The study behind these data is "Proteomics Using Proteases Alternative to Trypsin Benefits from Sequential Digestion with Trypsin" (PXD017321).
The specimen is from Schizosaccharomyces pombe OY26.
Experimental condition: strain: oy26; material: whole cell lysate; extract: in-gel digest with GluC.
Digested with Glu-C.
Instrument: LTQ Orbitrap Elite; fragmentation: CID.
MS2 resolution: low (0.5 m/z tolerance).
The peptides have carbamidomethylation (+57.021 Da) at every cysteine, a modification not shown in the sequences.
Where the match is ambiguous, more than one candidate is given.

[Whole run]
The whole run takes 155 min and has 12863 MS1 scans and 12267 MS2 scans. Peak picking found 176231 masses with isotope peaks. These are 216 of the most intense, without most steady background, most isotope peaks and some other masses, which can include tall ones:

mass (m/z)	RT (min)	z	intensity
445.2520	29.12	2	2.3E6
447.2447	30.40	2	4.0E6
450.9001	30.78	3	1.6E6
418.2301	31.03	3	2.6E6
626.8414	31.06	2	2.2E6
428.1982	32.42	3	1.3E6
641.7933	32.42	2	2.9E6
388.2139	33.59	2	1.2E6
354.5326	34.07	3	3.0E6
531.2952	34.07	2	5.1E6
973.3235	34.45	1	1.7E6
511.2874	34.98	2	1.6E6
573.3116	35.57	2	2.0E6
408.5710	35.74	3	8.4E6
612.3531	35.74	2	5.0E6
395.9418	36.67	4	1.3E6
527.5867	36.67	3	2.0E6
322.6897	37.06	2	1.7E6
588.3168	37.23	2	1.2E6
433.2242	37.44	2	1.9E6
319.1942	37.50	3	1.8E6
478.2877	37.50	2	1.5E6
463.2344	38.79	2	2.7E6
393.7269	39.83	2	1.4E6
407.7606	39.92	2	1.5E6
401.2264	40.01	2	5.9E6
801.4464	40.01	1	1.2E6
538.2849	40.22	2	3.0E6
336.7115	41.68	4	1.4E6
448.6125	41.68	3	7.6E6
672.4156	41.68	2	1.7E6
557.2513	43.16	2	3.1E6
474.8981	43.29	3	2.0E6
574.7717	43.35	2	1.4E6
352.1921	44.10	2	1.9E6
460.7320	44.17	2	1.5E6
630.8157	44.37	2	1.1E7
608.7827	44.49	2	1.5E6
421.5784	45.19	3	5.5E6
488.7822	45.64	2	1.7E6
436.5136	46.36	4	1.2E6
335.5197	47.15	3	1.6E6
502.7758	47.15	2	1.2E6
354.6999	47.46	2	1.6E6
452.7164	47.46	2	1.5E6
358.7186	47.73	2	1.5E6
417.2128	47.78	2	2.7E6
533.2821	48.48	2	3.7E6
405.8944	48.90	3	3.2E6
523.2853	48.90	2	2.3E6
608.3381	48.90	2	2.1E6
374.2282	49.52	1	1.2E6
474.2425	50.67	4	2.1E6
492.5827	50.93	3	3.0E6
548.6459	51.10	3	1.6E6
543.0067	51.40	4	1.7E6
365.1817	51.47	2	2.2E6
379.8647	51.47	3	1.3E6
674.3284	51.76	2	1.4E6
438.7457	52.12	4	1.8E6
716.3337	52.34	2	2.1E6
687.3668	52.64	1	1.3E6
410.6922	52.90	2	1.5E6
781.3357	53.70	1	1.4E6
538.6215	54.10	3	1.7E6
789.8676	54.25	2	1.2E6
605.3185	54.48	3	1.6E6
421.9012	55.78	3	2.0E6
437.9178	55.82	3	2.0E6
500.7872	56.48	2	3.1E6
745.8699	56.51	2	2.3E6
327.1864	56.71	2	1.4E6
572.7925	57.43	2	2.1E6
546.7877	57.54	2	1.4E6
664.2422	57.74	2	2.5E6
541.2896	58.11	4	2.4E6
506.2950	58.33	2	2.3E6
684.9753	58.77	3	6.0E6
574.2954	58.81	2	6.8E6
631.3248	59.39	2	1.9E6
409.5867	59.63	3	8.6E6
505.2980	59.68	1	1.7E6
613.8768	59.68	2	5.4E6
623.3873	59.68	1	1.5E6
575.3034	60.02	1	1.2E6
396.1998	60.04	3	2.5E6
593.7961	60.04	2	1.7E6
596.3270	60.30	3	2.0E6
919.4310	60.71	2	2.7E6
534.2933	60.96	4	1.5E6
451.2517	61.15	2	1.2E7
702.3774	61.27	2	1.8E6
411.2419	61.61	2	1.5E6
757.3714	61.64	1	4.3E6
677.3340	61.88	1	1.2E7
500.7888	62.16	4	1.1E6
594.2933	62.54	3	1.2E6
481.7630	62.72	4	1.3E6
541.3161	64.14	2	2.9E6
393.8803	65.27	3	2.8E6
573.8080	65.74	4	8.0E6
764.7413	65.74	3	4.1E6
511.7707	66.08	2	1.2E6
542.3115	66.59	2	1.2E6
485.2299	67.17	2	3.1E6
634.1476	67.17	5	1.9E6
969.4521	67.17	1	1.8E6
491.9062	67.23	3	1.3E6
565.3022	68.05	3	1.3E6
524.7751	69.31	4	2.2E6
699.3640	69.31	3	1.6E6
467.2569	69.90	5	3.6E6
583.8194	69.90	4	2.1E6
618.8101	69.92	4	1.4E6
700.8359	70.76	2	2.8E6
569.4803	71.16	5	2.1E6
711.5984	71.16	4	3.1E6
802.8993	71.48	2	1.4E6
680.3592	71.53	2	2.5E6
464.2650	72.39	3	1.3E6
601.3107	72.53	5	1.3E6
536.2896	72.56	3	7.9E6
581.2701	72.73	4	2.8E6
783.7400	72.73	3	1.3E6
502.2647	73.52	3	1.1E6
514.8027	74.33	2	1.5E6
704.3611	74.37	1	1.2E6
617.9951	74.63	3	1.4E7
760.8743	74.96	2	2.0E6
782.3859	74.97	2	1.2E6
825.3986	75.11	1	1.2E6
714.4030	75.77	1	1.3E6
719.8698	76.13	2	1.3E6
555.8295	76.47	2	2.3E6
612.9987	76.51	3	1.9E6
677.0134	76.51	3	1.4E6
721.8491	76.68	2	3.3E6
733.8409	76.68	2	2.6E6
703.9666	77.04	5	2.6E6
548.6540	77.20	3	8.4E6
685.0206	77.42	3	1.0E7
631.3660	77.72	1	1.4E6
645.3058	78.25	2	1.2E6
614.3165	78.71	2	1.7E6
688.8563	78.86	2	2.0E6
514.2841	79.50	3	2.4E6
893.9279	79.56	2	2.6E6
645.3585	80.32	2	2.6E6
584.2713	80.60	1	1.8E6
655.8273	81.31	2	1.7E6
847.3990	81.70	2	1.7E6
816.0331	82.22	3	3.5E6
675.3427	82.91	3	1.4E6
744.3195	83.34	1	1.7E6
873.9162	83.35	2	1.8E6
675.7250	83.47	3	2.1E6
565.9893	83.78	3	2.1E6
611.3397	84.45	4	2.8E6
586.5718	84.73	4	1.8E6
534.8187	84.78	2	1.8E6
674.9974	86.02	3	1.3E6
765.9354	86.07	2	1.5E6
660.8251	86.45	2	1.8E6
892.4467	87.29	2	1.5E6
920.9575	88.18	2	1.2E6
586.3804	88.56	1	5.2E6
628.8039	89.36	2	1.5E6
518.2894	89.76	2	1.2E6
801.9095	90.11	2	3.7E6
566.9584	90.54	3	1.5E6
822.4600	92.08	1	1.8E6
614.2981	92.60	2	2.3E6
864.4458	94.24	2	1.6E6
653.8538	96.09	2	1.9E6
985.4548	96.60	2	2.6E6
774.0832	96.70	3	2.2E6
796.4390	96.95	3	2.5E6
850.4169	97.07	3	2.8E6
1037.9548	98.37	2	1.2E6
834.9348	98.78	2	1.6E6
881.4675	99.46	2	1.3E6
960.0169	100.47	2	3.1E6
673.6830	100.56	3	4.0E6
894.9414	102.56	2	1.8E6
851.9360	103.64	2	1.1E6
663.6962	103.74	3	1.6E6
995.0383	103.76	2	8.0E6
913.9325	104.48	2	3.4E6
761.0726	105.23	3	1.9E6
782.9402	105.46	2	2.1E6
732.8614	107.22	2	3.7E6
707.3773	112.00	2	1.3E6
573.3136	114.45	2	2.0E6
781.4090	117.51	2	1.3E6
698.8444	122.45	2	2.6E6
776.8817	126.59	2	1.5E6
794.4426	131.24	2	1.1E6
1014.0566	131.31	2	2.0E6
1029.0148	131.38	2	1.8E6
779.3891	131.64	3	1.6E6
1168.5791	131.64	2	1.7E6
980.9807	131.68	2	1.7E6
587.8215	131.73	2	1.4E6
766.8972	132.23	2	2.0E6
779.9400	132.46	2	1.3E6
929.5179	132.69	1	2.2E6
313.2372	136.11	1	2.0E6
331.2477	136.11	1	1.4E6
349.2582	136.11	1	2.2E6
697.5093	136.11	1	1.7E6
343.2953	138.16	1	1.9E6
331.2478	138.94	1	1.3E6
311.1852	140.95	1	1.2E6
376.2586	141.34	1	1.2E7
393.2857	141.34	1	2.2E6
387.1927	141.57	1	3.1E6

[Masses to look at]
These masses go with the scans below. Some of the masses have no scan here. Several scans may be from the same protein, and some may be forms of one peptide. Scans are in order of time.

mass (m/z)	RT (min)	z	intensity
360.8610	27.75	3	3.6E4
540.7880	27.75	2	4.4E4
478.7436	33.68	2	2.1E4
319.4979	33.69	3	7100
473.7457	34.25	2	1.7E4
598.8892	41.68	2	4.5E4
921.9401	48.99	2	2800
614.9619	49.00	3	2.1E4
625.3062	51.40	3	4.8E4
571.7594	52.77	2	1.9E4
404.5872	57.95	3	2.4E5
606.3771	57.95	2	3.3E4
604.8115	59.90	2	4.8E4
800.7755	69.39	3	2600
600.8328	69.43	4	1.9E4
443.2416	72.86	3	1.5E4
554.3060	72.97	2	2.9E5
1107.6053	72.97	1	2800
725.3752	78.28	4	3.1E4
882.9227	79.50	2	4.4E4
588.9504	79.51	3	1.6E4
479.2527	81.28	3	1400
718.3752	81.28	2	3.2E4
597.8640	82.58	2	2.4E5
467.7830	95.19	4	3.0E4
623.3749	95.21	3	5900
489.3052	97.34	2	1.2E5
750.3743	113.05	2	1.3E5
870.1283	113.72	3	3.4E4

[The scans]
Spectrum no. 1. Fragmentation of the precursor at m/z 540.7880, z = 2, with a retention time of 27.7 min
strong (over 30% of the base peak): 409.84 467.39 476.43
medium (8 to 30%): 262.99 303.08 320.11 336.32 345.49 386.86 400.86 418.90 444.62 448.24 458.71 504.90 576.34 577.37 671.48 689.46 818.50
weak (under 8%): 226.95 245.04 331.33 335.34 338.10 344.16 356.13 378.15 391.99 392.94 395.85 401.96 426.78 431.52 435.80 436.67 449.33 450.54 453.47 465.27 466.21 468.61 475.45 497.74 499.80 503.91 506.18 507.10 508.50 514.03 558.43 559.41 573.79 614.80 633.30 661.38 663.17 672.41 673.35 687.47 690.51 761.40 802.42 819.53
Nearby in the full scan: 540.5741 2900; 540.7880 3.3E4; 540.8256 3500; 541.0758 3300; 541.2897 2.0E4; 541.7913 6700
Fragment matches:
467.39 b7++
409.84 b6++
576.34 b4+
671.48 b5-H2O+
818.50 b6+
689.46 b5+
448.24 b3+
303.08 b2-NH3+
262.99 y2+
320.11 b2+
577.37 b4+ isotope
391.99 y3+
690.51 b5+ isotope
245.04 y2-H2O+
819.53 b6+ isotope
633.30 y5+
761.40 y6+
Top candidate: YRKKIEDE
Estimated confidence: 99%
Protein: Checkpoint signal transducer rad25 (rad25, P42657)

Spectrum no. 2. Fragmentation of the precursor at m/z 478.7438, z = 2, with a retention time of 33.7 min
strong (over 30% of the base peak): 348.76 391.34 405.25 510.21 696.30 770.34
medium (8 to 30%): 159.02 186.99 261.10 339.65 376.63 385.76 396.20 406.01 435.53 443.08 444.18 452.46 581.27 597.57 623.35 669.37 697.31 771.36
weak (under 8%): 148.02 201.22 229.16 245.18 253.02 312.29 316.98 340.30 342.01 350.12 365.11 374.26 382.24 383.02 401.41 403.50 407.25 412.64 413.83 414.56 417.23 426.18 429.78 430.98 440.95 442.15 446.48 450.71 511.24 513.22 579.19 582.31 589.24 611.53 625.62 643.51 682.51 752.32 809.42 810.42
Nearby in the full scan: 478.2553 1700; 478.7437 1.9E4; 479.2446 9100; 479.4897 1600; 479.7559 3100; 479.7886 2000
Fragment matches:
405.25 b7++
348.76 b6++
696.30 b6+
770.34 y6+
159.02 a2+
581.27 b5+
385.76 y6++
697.31 b6+ isotope
444.18 b4+
771.36 y6+ isotope
261.10 y2+
376.63 y6-H2O++
186.99 b2+
435.53 y7++
669.37 y5+
513.22 y4+
809.42 b7+
582.31 b5+ isotope
148.02 y1+
426.18 b4-H2O+
752.32 y6-H2O+
Top candidate: SVTRHDLE
Estimated confidence: 99%
Protein: mRNA stability protein mug134 (mug134, P79058)

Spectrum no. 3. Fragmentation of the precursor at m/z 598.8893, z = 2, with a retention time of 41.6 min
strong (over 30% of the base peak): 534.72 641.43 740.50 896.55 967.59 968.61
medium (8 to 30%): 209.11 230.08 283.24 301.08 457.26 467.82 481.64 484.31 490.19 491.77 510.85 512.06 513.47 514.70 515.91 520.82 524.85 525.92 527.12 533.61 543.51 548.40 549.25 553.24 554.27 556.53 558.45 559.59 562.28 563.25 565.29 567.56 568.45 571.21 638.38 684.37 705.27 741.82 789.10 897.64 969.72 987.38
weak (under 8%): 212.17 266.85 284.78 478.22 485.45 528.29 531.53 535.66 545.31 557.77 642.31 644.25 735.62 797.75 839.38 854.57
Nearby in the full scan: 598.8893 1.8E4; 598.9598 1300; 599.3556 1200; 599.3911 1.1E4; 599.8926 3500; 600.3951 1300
Fragment matches: no ion series assigned
Top candidate: unidentified

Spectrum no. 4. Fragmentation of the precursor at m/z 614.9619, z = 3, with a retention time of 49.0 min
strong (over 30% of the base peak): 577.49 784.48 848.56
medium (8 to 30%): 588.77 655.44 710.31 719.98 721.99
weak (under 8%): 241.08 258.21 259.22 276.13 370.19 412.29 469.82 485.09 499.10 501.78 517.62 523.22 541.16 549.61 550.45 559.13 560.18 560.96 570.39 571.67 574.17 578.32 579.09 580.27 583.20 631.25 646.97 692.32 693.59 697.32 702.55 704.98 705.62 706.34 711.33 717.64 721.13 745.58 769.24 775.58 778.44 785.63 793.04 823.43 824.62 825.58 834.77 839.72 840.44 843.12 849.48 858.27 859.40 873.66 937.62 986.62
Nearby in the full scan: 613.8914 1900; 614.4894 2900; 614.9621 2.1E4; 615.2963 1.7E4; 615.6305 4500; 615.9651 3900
Fragment matches:
848.56 b15++
784.48 b14++
719.98 b13++
655.44 b12++
588.77 b11-H2O++
710.31 b7+
823.43 b8+
692.32 b7-H2O+
412.29 b8++
258.21 y2-H2O+
824.62 b8+ isotope
631.25 y5-H2O+
937.62 b9+
276.13 y2+
Top candidate: SAIHTTVINKEDEEQE
Estimated confidence: 99%
Protein: DNA-directed RNA polymerase III subunit rpc4 (rpc53, O74857)

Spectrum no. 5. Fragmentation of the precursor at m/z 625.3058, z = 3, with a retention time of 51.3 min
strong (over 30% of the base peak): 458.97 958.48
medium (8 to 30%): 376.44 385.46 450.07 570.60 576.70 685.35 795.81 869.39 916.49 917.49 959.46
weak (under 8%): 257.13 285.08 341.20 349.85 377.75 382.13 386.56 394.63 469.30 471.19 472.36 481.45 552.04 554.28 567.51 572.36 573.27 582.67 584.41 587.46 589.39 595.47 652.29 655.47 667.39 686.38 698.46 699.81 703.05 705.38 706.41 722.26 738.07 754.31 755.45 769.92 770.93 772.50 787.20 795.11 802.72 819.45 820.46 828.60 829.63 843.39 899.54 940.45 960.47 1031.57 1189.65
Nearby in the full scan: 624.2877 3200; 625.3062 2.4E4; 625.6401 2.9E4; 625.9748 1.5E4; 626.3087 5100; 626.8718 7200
Fragment matches:
458.97 y8++
958.48 b9+
795.81 y15++
869.39 y16++
916.49 y8+
959.46 b9+ isotope
450.07 y8-H2O++ or y8-NH3++
685.35 b6+
917.49 y8+ isotope
570.60 b16-H2O+++ or b16-NH3+++
738.07 y14++
828.60 b15++
285.08 b2+
595.47 y11++
572.36 b5+
554.28 b5-H2O+
705.38 y6+
819.45 y7+
772.50 b7+
1031.57 y9+
686.38 b6+ isotope
667.39 b6-H2O+
940.45 b9-H2O+
257.13 a2+
382.13 b3-H2O+
843.39 b8+
471.19 b4+
573.27 b5+ isotope
1189.65 y11+
706.41 y6+ isotope
820.46 y7+ isotope
Top candidate: HFDATLSADPNTRTKAE
Estimated confidence: 99%
Protein: Probable importin c550.11 (SPCC550.11, O59809)

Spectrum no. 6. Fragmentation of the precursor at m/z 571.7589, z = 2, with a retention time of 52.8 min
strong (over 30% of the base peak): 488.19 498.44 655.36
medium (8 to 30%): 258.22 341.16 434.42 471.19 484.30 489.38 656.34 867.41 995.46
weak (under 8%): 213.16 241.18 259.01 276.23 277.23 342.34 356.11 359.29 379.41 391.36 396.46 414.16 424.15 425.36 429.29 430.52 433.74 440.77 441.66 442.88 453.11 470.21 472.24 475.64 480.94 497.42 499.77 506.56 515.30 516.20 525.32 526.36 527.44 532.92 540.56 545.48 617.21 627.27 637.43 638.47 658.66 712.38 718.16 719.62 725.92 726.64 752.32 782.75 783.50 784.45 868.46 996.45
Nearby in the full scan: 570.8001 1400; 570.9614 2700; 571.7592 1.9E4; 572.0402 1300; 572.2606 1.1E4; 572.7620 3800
Fragment matches:
655.36 b5+
488.19 y4+
498.44 b8++
656.34 b5+ isotope
471.19 y4-NH3+
489.38 y4+ isotope
867.41 b7+
995.46 b8+
434.42 b7++
258.22 y2-H2O+
996.45 b8+ isotope
470.21 y4-H2O+
526.36 b4+
868.46 b7+ isotope
472.24 y4-NH3+ isotope
276.23 y2+
617.21 y5+
752.32 b6+
Top candidate: IQHFEPDQE
Estimated confidence: 99%
Protein: Uncharacterized protein C338.12 (SPCC338.12, O74989)

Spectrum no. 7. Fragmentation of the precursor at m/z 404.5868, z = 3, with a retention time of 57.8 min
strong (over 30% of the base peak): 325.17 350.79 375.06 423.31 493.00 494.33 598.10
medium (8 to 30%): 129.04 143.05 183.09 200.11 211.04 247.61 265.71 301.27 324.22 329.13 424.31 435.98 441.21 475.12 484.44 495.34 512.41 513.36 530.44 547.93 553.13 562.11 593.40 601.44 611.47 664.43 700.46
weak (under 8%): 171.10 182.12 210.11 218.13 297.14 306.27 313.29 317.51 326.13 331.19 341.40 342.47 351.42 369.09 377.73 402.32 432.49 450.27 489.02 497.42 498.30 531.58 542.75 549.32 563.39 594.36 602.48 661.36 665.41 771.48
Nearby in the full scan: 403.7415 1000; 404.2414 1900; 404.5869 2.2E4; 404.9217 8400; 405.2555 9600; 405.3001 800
Fragment matches:
493.00 y10++
375.06 b11+++
350.79 y7++
423.31 b4-H2O+
494.33 b5-H2O+
325.17 b3-NH3+
435.98 y9++
601.44 y6+
553.13 b11-H2O++
301.27 y6++
593.40 b6-H2O+
512.41 b5+ or y5-H2O+
530.44 y5+
562.11 b11++
611.47 b6+
664.43 b7-H2O+
441.21 b4+
324.22 b3-H2O+
700.46 y7+
200.11 a2+ or y2-H2O+
329.13 y10+++
265.71 y5++
218.13 y2+
602.48 y6+ isotope
594.36 b6-H2O+ isotope
531.58 y5+ isotope
331.19 y3+
210.11 b2-H2O+
402.32 y4+
313.29 y3-H2O+
306.27 b6++
771.48 y8+
665.41 b7-H2O+ isotope
Top candidate: QVNVAVAKALKA
Estimated confidence: 99%
Protein: Large ribosomal subunit protein eL14 (rpl14, O94238)

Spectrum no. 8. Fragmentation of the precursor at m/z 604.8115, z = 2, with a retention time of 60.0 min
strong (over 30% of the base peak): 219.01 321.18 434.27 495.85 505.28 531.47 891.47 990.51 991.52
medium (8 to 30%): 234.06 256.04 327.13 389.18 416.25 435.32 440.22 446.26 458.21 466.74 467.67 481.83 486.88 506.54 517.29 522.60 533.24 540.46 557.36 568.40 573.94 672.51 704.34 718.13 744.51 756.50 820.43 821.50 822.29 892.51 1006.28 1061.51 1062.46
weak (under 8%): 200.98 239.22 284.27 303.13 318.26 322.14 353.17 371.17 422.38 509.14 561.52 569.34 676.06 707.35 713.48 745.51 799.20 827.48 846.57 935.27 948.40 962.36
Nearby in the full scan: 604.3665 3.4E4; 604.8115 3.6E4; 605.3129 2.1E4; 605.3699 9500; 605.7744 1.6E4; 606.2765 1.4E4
Fragment matches:
990.51 b10+
891.47 b9+
531.47 b11++
219.01 y2+
991.52 b10+ isotope
434.27 b4+
495.85 b10++
505.28 b5+
820.43 b8+
1061.51 b11+
446.26 b9++
389.18 y4+
892.51 b9+ isotope
704.34 y7+
416.25 b4-H2O+
821.50 b8+ isotope
1062.46 b11+ isotope
435.32 b4+ isotope
371.17 y4-H2O+
707.35 b7+
318.26 y3+
Top candidate: AYKAASDIAVAE
Estimated confidence: 99%
Protein: Checkpoint signal transducer rad25 (rad25, P42657)

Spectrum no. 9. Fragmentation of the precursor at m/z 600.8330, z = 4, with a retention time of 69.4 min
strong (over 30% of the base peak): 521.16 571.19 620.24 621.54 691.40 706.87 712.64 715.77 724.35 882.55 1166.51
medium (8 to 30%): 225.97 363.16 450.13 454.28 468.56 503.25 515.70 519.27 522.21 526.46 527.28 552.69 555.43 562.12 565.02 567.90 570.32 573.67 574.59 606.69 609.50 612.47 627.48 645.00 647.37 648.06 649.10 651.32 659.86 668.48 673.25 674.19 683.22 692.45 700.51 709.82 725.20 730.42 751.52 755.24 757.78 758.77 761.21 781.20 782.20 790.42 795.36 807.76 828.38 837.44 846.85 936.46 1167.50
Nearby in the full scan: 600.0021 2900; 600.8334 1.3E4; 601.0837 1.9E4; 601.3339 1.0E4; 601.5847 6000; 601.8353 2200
Fragment matches:
521.16 y5+
724.35 y14++
691.40 y7+
620.24 y6+
1166.51 b10-NH3+
936.46 b8-NH3+
450.13 y4+
503.25 y5-H2O+
1167.50 b10-NH3+ isotope
837.44 b7-NH3+
609.50 y12++
522.21 y5+ isotope
363.16 y3+
673.25 y7-H2O+
692.45 y7+ isotope
Top candidate: QQSLQRLVTEKPSTLAVASDKT
Estimated confidence: 99%
Protein: Probable importin c550.11 (SPCC550.11, O59809)

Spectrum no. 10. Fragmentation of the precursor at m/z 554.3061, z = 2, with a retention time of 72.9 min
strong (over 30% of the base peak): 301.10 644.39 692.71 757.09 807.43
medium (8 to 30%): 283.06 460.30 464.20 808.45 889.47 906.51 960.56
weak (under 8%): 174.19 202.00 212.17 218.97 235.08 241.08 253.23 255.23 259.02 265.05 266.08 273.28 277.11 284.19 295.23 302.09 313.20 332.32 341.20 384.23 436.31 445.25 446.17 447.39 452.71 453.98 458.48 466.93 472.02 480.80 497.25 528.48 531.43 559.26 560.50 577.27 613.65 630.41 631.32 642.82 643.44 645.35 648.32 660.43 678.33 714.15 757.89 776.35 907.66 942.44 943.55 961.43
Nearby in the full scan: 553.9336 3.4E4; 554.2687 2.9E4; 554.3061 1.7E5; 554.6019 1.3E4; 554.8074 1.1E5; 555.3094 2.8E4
Fragment matches:
807.43 y7+
644.39 y6+
301.10 b3+
960.56 b9+
906.51 y8+
460.30 y4+
889.47 b8+
283.06 b3-H2O+
808.45 y7+ isotope
464.20 b4+
648.32 b6+
577.27 b5+
645.35 y6+ isotope
961.43 b9+ isotope
531.43 y5+
776.35 b7+
559.26 b5-H2O+
907.66 y8+ isotope
943.55 b9-NH3+
Top candidate: NSVYLAKLAE
Estimated confidence: 99%
Protein: Checkpoint signal transducer rad25 (rad25, P42657)

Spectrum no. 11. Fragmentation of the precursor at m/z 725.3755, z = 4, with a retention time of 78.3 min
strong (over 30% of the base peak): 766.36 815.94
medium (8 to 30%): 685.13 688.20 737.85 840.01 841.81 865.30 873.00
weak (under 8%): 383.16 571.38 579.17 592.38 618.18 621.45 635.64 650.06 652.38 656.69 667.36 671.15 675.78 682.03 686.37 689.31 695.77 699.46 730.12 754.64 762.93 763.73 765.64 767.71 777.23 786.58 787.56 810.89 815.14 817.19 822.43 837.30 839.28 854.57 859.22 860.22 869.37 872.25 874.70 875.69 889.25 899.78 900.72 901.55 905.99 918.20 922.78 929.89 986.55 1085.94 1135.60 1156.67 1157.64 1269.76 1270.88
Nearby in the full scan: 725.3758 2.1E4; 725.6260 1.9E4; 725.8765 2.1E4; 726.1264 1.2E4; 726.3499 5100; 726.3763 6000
Fragment matches:
766.36 y14++
688.20 y12++
685.13 b14++
840.01 b18++
635.64 b13++
1156.67 b12+
1157.64 b12+ isotope
762.93 b16++
Top candidate: IAVVSTKPTDSGIVGVPGGHFCRLSQSE
Estimated confidence: 90%
Protein: Probable proteasome subunit alpha type-2 (pre8, O94579)

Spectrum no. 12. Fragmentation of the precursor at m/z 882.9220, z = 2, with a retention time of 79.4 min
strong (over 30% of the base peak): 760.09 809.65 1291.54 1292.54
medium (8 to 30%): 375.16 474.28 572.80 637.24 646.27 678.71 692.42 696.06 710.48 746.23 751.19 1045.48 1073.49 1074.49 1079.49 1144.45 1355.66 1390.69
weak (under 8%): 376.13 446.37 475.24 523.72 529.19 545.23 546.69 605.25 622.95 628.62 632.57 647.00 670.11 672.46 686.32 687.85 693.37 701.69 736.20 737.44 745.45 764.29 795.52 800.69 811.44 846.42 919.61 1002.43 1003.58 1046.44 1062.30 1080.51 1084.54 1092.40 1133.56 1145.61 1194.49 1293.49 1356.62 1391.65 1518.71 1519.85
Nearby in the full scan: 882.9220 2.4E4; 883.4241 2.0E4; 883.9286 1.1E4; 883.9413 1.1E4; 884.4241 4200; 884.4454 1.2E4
Fragment matches:
1291.54 y11+
1292.54 y11+ isotope
760.09 y13++ or b13++
809.65 y14++ or b14++
375.16 b3+
1073.49 b9+
474.28 b4+
646.27 y11++
696.06 y12++
1390.69 y12+
1079.49 y9+
692.42 y6+
1045.48 a9+
1355.66 b12+
1074.49 b9+ isotope
637.24 y11-H2O++
446.37 a4+
1391.65 y12+ isotope
1002.43 b8+
686.32 b6+
1356.62 b12+ isotope
1080.51 y9+ isotope
919.61 y8+
745.45 y7-H2O+
376.13 b3+ isotope
846.42 b7+
475.24 b4+ isotope
1003.58 b8+ isotope
1194.49 y10+
693.37 y6+ isotope
Top candidate: FVQVPDCRAPNAYVE
Estimated confidence: 99%
Protein: Putative uncharacterized oxidoreductase C1773.04 (SPBC1773.04, O94563)

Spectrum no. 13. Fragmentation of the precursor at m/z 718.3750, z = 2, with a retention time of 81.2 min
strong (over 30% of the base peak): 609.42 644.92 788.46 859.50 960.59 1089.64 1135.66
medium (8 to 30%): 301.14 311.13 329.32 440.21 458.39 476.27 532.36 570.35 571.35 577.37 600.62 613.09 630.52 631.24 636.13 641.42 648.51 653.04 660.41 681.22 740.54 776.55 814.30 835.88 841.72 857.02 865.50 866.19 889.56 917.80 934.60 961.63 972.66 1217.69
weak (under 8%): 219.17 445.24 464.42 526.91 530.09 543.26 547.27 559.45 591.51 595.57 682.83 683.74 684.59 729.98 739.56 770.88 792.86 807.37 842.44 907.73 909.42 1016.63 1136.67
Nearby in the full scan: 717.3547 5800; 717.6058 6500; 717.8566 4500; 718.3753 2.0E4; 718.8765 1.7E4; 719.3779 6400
Against scan 10, this peptide measures about 328.14 Da heavier. Recurring here: scan 10's b3+, b4+, b5+, b6+, b7+, b8+ and b9+. Moved by the same mass: scan 10's y4+ to 788.46 (y7+ here), y5+ to 859.50 (y8+ here), y6+ to 972.66 (y9+ here), y7+ to 1135.66 (y10+ here).
Fragment matches:
960.59 b9+
859.50 y8+
1135.66 y10+
609.42 b11++
1089.64 b10+
644.92 b12++
788.46 y7+
889.56 b8+
1217.69 b11+
476.27 y4+
648.51 b6+
660.41 y6+
972.66 y9+
577.37 b5+
301.14 b3+
961.63 b9+ isotope
776.55 b7+
842.44 y8-NH3+
1136.67 y10+ isotope
464.42 b4+
219.17 y2+
547.27 y5+
Top candidate: NSVYLAKLAEQAE
Estimated confidence: 99%
Protein: Checkpoint signal transducer rad25 (rad25, P42657)

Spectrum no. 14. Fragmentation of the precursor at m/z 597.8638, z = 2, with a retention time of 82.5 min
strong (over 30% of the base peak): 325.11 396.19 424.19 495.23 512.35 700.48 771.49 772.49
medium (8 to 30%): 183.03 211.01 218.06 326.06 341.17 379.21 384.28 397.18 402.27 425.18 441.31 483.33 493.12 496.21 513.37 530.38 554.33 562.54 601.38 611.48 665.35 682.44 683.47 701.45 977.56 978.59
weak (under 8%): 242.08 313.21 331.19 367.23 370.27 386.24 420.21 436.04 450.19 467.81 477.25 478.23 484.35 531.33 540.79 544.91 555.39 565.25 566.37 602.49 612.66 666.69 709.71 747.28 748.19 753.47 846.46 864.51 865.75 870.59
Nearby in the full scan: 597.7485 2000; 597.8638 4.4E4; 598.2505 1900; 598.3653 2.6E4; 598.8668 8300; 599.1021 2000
Relative to scan 7, this peptide measures about 17.03 Da lighter. The peaks in common include that scan's y2+, y3+, y4+, y5+, y6+, y7+ and y8+. Shifted by that mass: that scan's b4+ to 424.19.
Fragment matches:
771.49 y8+
424.19 b4+
325.11 b3+
495.23 b5+
396.19 a4+
700.48 y7+
512.35 y5-H2O+
772.49 y8+ isotope
682.44 y7-H2O+
977.56 b10+
530.38 y5+
701.45 y7+ isotope
425.18 b4+ isotope
496.21 b5+ isotope
384.28 y4-H2O+
601.38 y6+
402.27 y4+
218.06 y2+
211.01 b2+
978.59 b10+ isotope
183.03 a2+
665.35 b7+
864.51 b9+
313.21 y3-H2O+
386.24 y8++
531.33 y5+ isotope
331.19 y3+
846.46 b9-H2O+
478.23 b5-NH3+
753.47 y8-H2O+
870.59 y9+
477.25 b5-H2O+
602.49 y6+ isotope
Top candidate: [Gln->pyro-Glu]-QVNVAVAKALKA
Estimated confidence: 99%
Protein: Large ribosomal subunit protein eL14 (rpl14, O94238)

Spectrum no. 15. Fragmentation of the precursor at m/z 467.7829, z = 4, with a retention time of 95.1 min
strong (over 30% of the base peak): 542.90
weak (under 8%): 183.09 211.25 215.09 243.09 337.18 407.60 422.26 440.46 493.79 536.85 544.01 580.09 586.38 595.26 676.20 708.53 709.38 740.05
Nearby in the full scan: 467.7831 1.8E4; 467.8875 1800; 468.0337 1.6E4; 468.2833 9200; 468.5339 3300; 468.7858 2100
Fragment matches:
542.90 y15+++
708.53 y13++
215.09 a2+
580.09 y10++
243.09 b2+
Top candidate: LEPLSVAKLLKATVEKE
Estimated confidence: 90%
Protein: Probable electron transfer flavoprotein subunit beta (SPAC1805.02c, Q9UTH2)

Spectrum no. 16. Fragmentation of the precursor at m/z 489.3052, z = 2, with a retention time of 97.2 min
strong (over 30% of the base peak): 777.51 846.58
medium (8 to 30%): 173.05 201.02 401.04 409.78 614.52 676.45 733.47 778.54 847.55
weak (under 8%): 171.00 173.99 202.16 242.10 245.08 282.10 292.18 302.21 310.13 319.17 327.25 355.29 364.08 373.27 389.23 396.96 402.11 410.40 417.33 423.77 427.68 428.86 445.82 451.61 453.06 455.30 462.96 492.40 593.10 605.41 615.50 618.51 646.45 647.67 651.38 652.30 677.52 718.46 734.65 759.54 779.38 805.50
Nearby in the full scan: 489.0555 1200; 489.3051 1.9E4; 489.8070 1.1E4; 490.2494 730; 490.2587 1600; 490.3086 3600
Fragment matches:
777.51 y7+
846.58 b8+
173.05 a2+
778.54 y7+ isotope
201.02 b2+
676.45 b6+
614.52 y6+
847.55 b8+ isotope
733.47 b7+
302.21 y3+
389.23 y7++
423.77 b8++
605.41 b5+
364.08 b3+
373.27 y4+
677.52 b6+ isotope
615.50 y6+ isotope
355.29 y4-H2O+
245.08 y2+
734.65 b7+ isotope
Top candidate: SLYKLAGLL
Estimated confidence: 99%
Protein: Putative uncharacterized oxidoreductase C1773.04 (SPBC1773.04, O94563)

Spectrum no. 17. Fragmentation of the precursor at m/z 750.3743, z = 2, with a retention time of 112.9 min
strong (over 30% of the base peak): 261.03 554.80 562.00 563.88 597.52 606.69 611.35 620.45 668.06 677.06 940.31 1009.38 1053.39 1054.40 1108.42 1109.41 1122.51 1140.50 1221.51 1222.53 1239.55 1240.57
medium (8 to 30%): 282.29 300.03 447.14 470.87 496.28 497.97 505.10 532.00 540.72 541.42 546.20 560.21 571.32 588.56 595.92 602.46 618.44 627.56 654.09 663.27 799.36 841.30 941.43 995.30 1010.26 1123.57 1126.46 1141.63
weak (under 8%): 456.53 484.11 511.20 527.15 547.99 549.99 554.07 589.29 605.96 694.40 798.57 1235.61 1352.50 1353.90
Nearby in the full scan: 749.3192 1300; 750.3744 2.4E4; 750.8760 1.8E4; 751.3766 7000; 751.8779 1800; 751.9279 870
Fragment matches:
1239.55 b11+
1053.39 b9+
1221.51 b11-H2O+
620.45 b11++
1240.57 b11+ isotope
940.31 b8+
261.03 y2+
1222.53 b11-H2O+ isotope
1054.40 b9+ isotope
677.06 b12++
1140.50 b10+
941.43 b8+ isotope
447.14 y4+
1141.63 b10+ isotope
560.21 y5+
841.30 b7+
470.87 b8++
1352.50 b12+
589.29 b5+
Top candidate: LSDICHDVLSVLE
Estimated confidence: 95%
Protein: Checkpoint signal transducer rad25 (rad25, P42657)

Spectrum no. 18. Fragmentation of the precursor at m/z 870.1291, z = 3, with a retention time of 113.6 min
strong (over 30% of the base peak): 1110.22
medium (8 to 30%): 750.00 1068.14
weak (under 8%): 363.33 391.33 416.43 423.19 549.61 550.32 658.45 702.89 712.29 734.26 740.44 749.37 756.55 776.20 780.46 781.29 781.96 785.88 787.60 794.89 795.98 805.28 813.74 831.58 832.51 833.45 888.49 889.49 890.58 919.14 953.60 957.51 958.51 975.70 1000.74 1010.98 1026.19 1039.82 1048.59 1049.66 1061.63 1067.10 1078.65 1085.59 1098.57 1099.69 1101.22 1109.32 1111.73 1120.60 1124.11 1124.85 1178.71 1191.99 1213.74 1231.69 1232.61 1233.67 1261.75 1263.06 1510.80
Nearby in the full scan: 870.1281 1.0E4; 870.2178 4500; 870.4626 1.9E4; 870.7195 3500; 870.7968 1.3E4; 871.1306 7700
Fragment matches:
831.58 y7+
888.49 y8+
832.51 y7+ isotope
Top candidate: GGLYPATLKFPSDYPLGPPTLKFE
Estimated confidence: 90%
Protein: Ubiquitin-conjugating enzyme E2-18 kDa (ubc7, O00102)

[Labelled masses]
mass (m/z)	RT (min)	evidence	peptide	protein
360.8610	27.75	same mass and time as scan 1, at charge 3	YRKKIEDE	rad25
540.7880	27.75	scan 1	YRKKIEDE	rad25
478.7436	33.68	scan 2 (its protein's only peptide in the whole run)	SVTRHDLE	mug134 (rests on one peptide)
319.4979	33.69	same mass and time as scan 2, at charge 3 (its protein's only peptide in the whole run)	SVTRHDLE	mug134 (rests on one peptide)
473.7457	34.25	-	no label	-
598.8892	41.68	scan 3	no label	-
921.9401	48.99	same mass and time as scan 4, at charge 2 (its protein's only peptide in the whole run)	SAIHTTVINKEDEEQE	rpc53 (rests on one peptide)
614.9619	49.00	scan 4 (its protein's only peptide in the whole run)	SAIHTTVINKEDEEQE	rpc53 (rests on one peptide)
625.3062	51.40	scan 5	HFDATLSADPNTRTKAE	SPCC550.11
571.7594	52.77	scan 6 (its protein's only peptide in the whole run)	IQHFEPDQE	SPCC338.12 (rests on one peptide)
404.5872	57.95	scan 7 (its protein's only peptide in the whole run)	QVNVAVAKALKA	rpl14 (rests on one peptide)
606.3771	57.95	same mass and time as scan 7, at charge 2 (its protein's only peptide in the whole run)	QVNVAVAKALKA	rpl14 (rests on one peptide)
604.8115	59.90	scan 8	AYKAASDIAVAE	rad25
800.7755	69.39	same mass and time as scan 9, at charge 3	QQSLQRLVTEKPSTLAVASDKT	SPCC550.11
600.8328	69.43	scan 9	QQSLQRLVTEKPSTLAVASDKT	SPCC550.11
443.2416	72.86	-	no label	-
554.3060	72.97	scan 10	NSVYLAKLAE	rad25
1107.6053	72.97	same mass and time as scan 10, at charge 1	NSVYLAKLAE	rad25
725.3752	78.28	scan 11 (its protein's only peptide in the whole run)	IAVVSTKPTDSGIVGVPGGHFCRLSQSE	pre8 (rests on one peptide)
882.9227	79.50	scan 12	FVQVPDCRAPNAYVE	SPBC1773.04
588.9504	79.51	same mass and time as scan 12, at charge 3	FVQVPDCRAPNAYVE	SPBC1773.04
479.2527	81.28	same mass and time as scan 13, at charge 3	NSVYLAKLAEQAE	rad25
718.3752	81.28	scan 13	NSVYLAKLAEQAE	rad25
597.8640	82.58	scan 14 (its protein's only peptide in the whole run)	[Gln->pyro-Glu]-QVNVAVAKALKA	rpl14 (rests on one peptide)
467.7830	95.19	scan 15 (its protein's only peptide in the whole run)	LEPLSVAKLLKATVEKE	SPAC1805.02c (rests on one peptide)
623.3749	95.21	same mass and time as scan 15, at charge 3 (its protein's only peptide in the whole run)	LEPLSVAKLLKATVEKE	SPAC1805.02c (rests on one peptide)
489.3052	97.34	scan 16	SLYKLAGLL	SPBC1773.04
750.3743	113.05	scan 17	LSDICHDVLSVLE	rad25
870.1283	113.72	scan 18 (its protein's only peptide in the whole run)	GGLYPATLKFPSDYPLGPPTLKFE	ubc7 (rests on one peptide)

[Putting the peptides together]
- Scans 1, 8, 10, 13 and 17: 5 peptides of Checkpoint signal transducer rad25 (rad25, P42657). These scans cover residues 7-19, 86-106 and 152-163 of its 270 residues.
- Scans 5 and 9: 2 peptides of Probable importin c550.11 (SPCC550.11, O59809). These scans cover residues 6-22 and 1008-1029 of its 1029 residues.
- Scans 12 and 16: 2 peptides of Putative uncharacterized oxidoreductase C1773.04 (SPBC1773.04, O94563). These scans cover residues 55-69 and 328-336 of its 336 residues.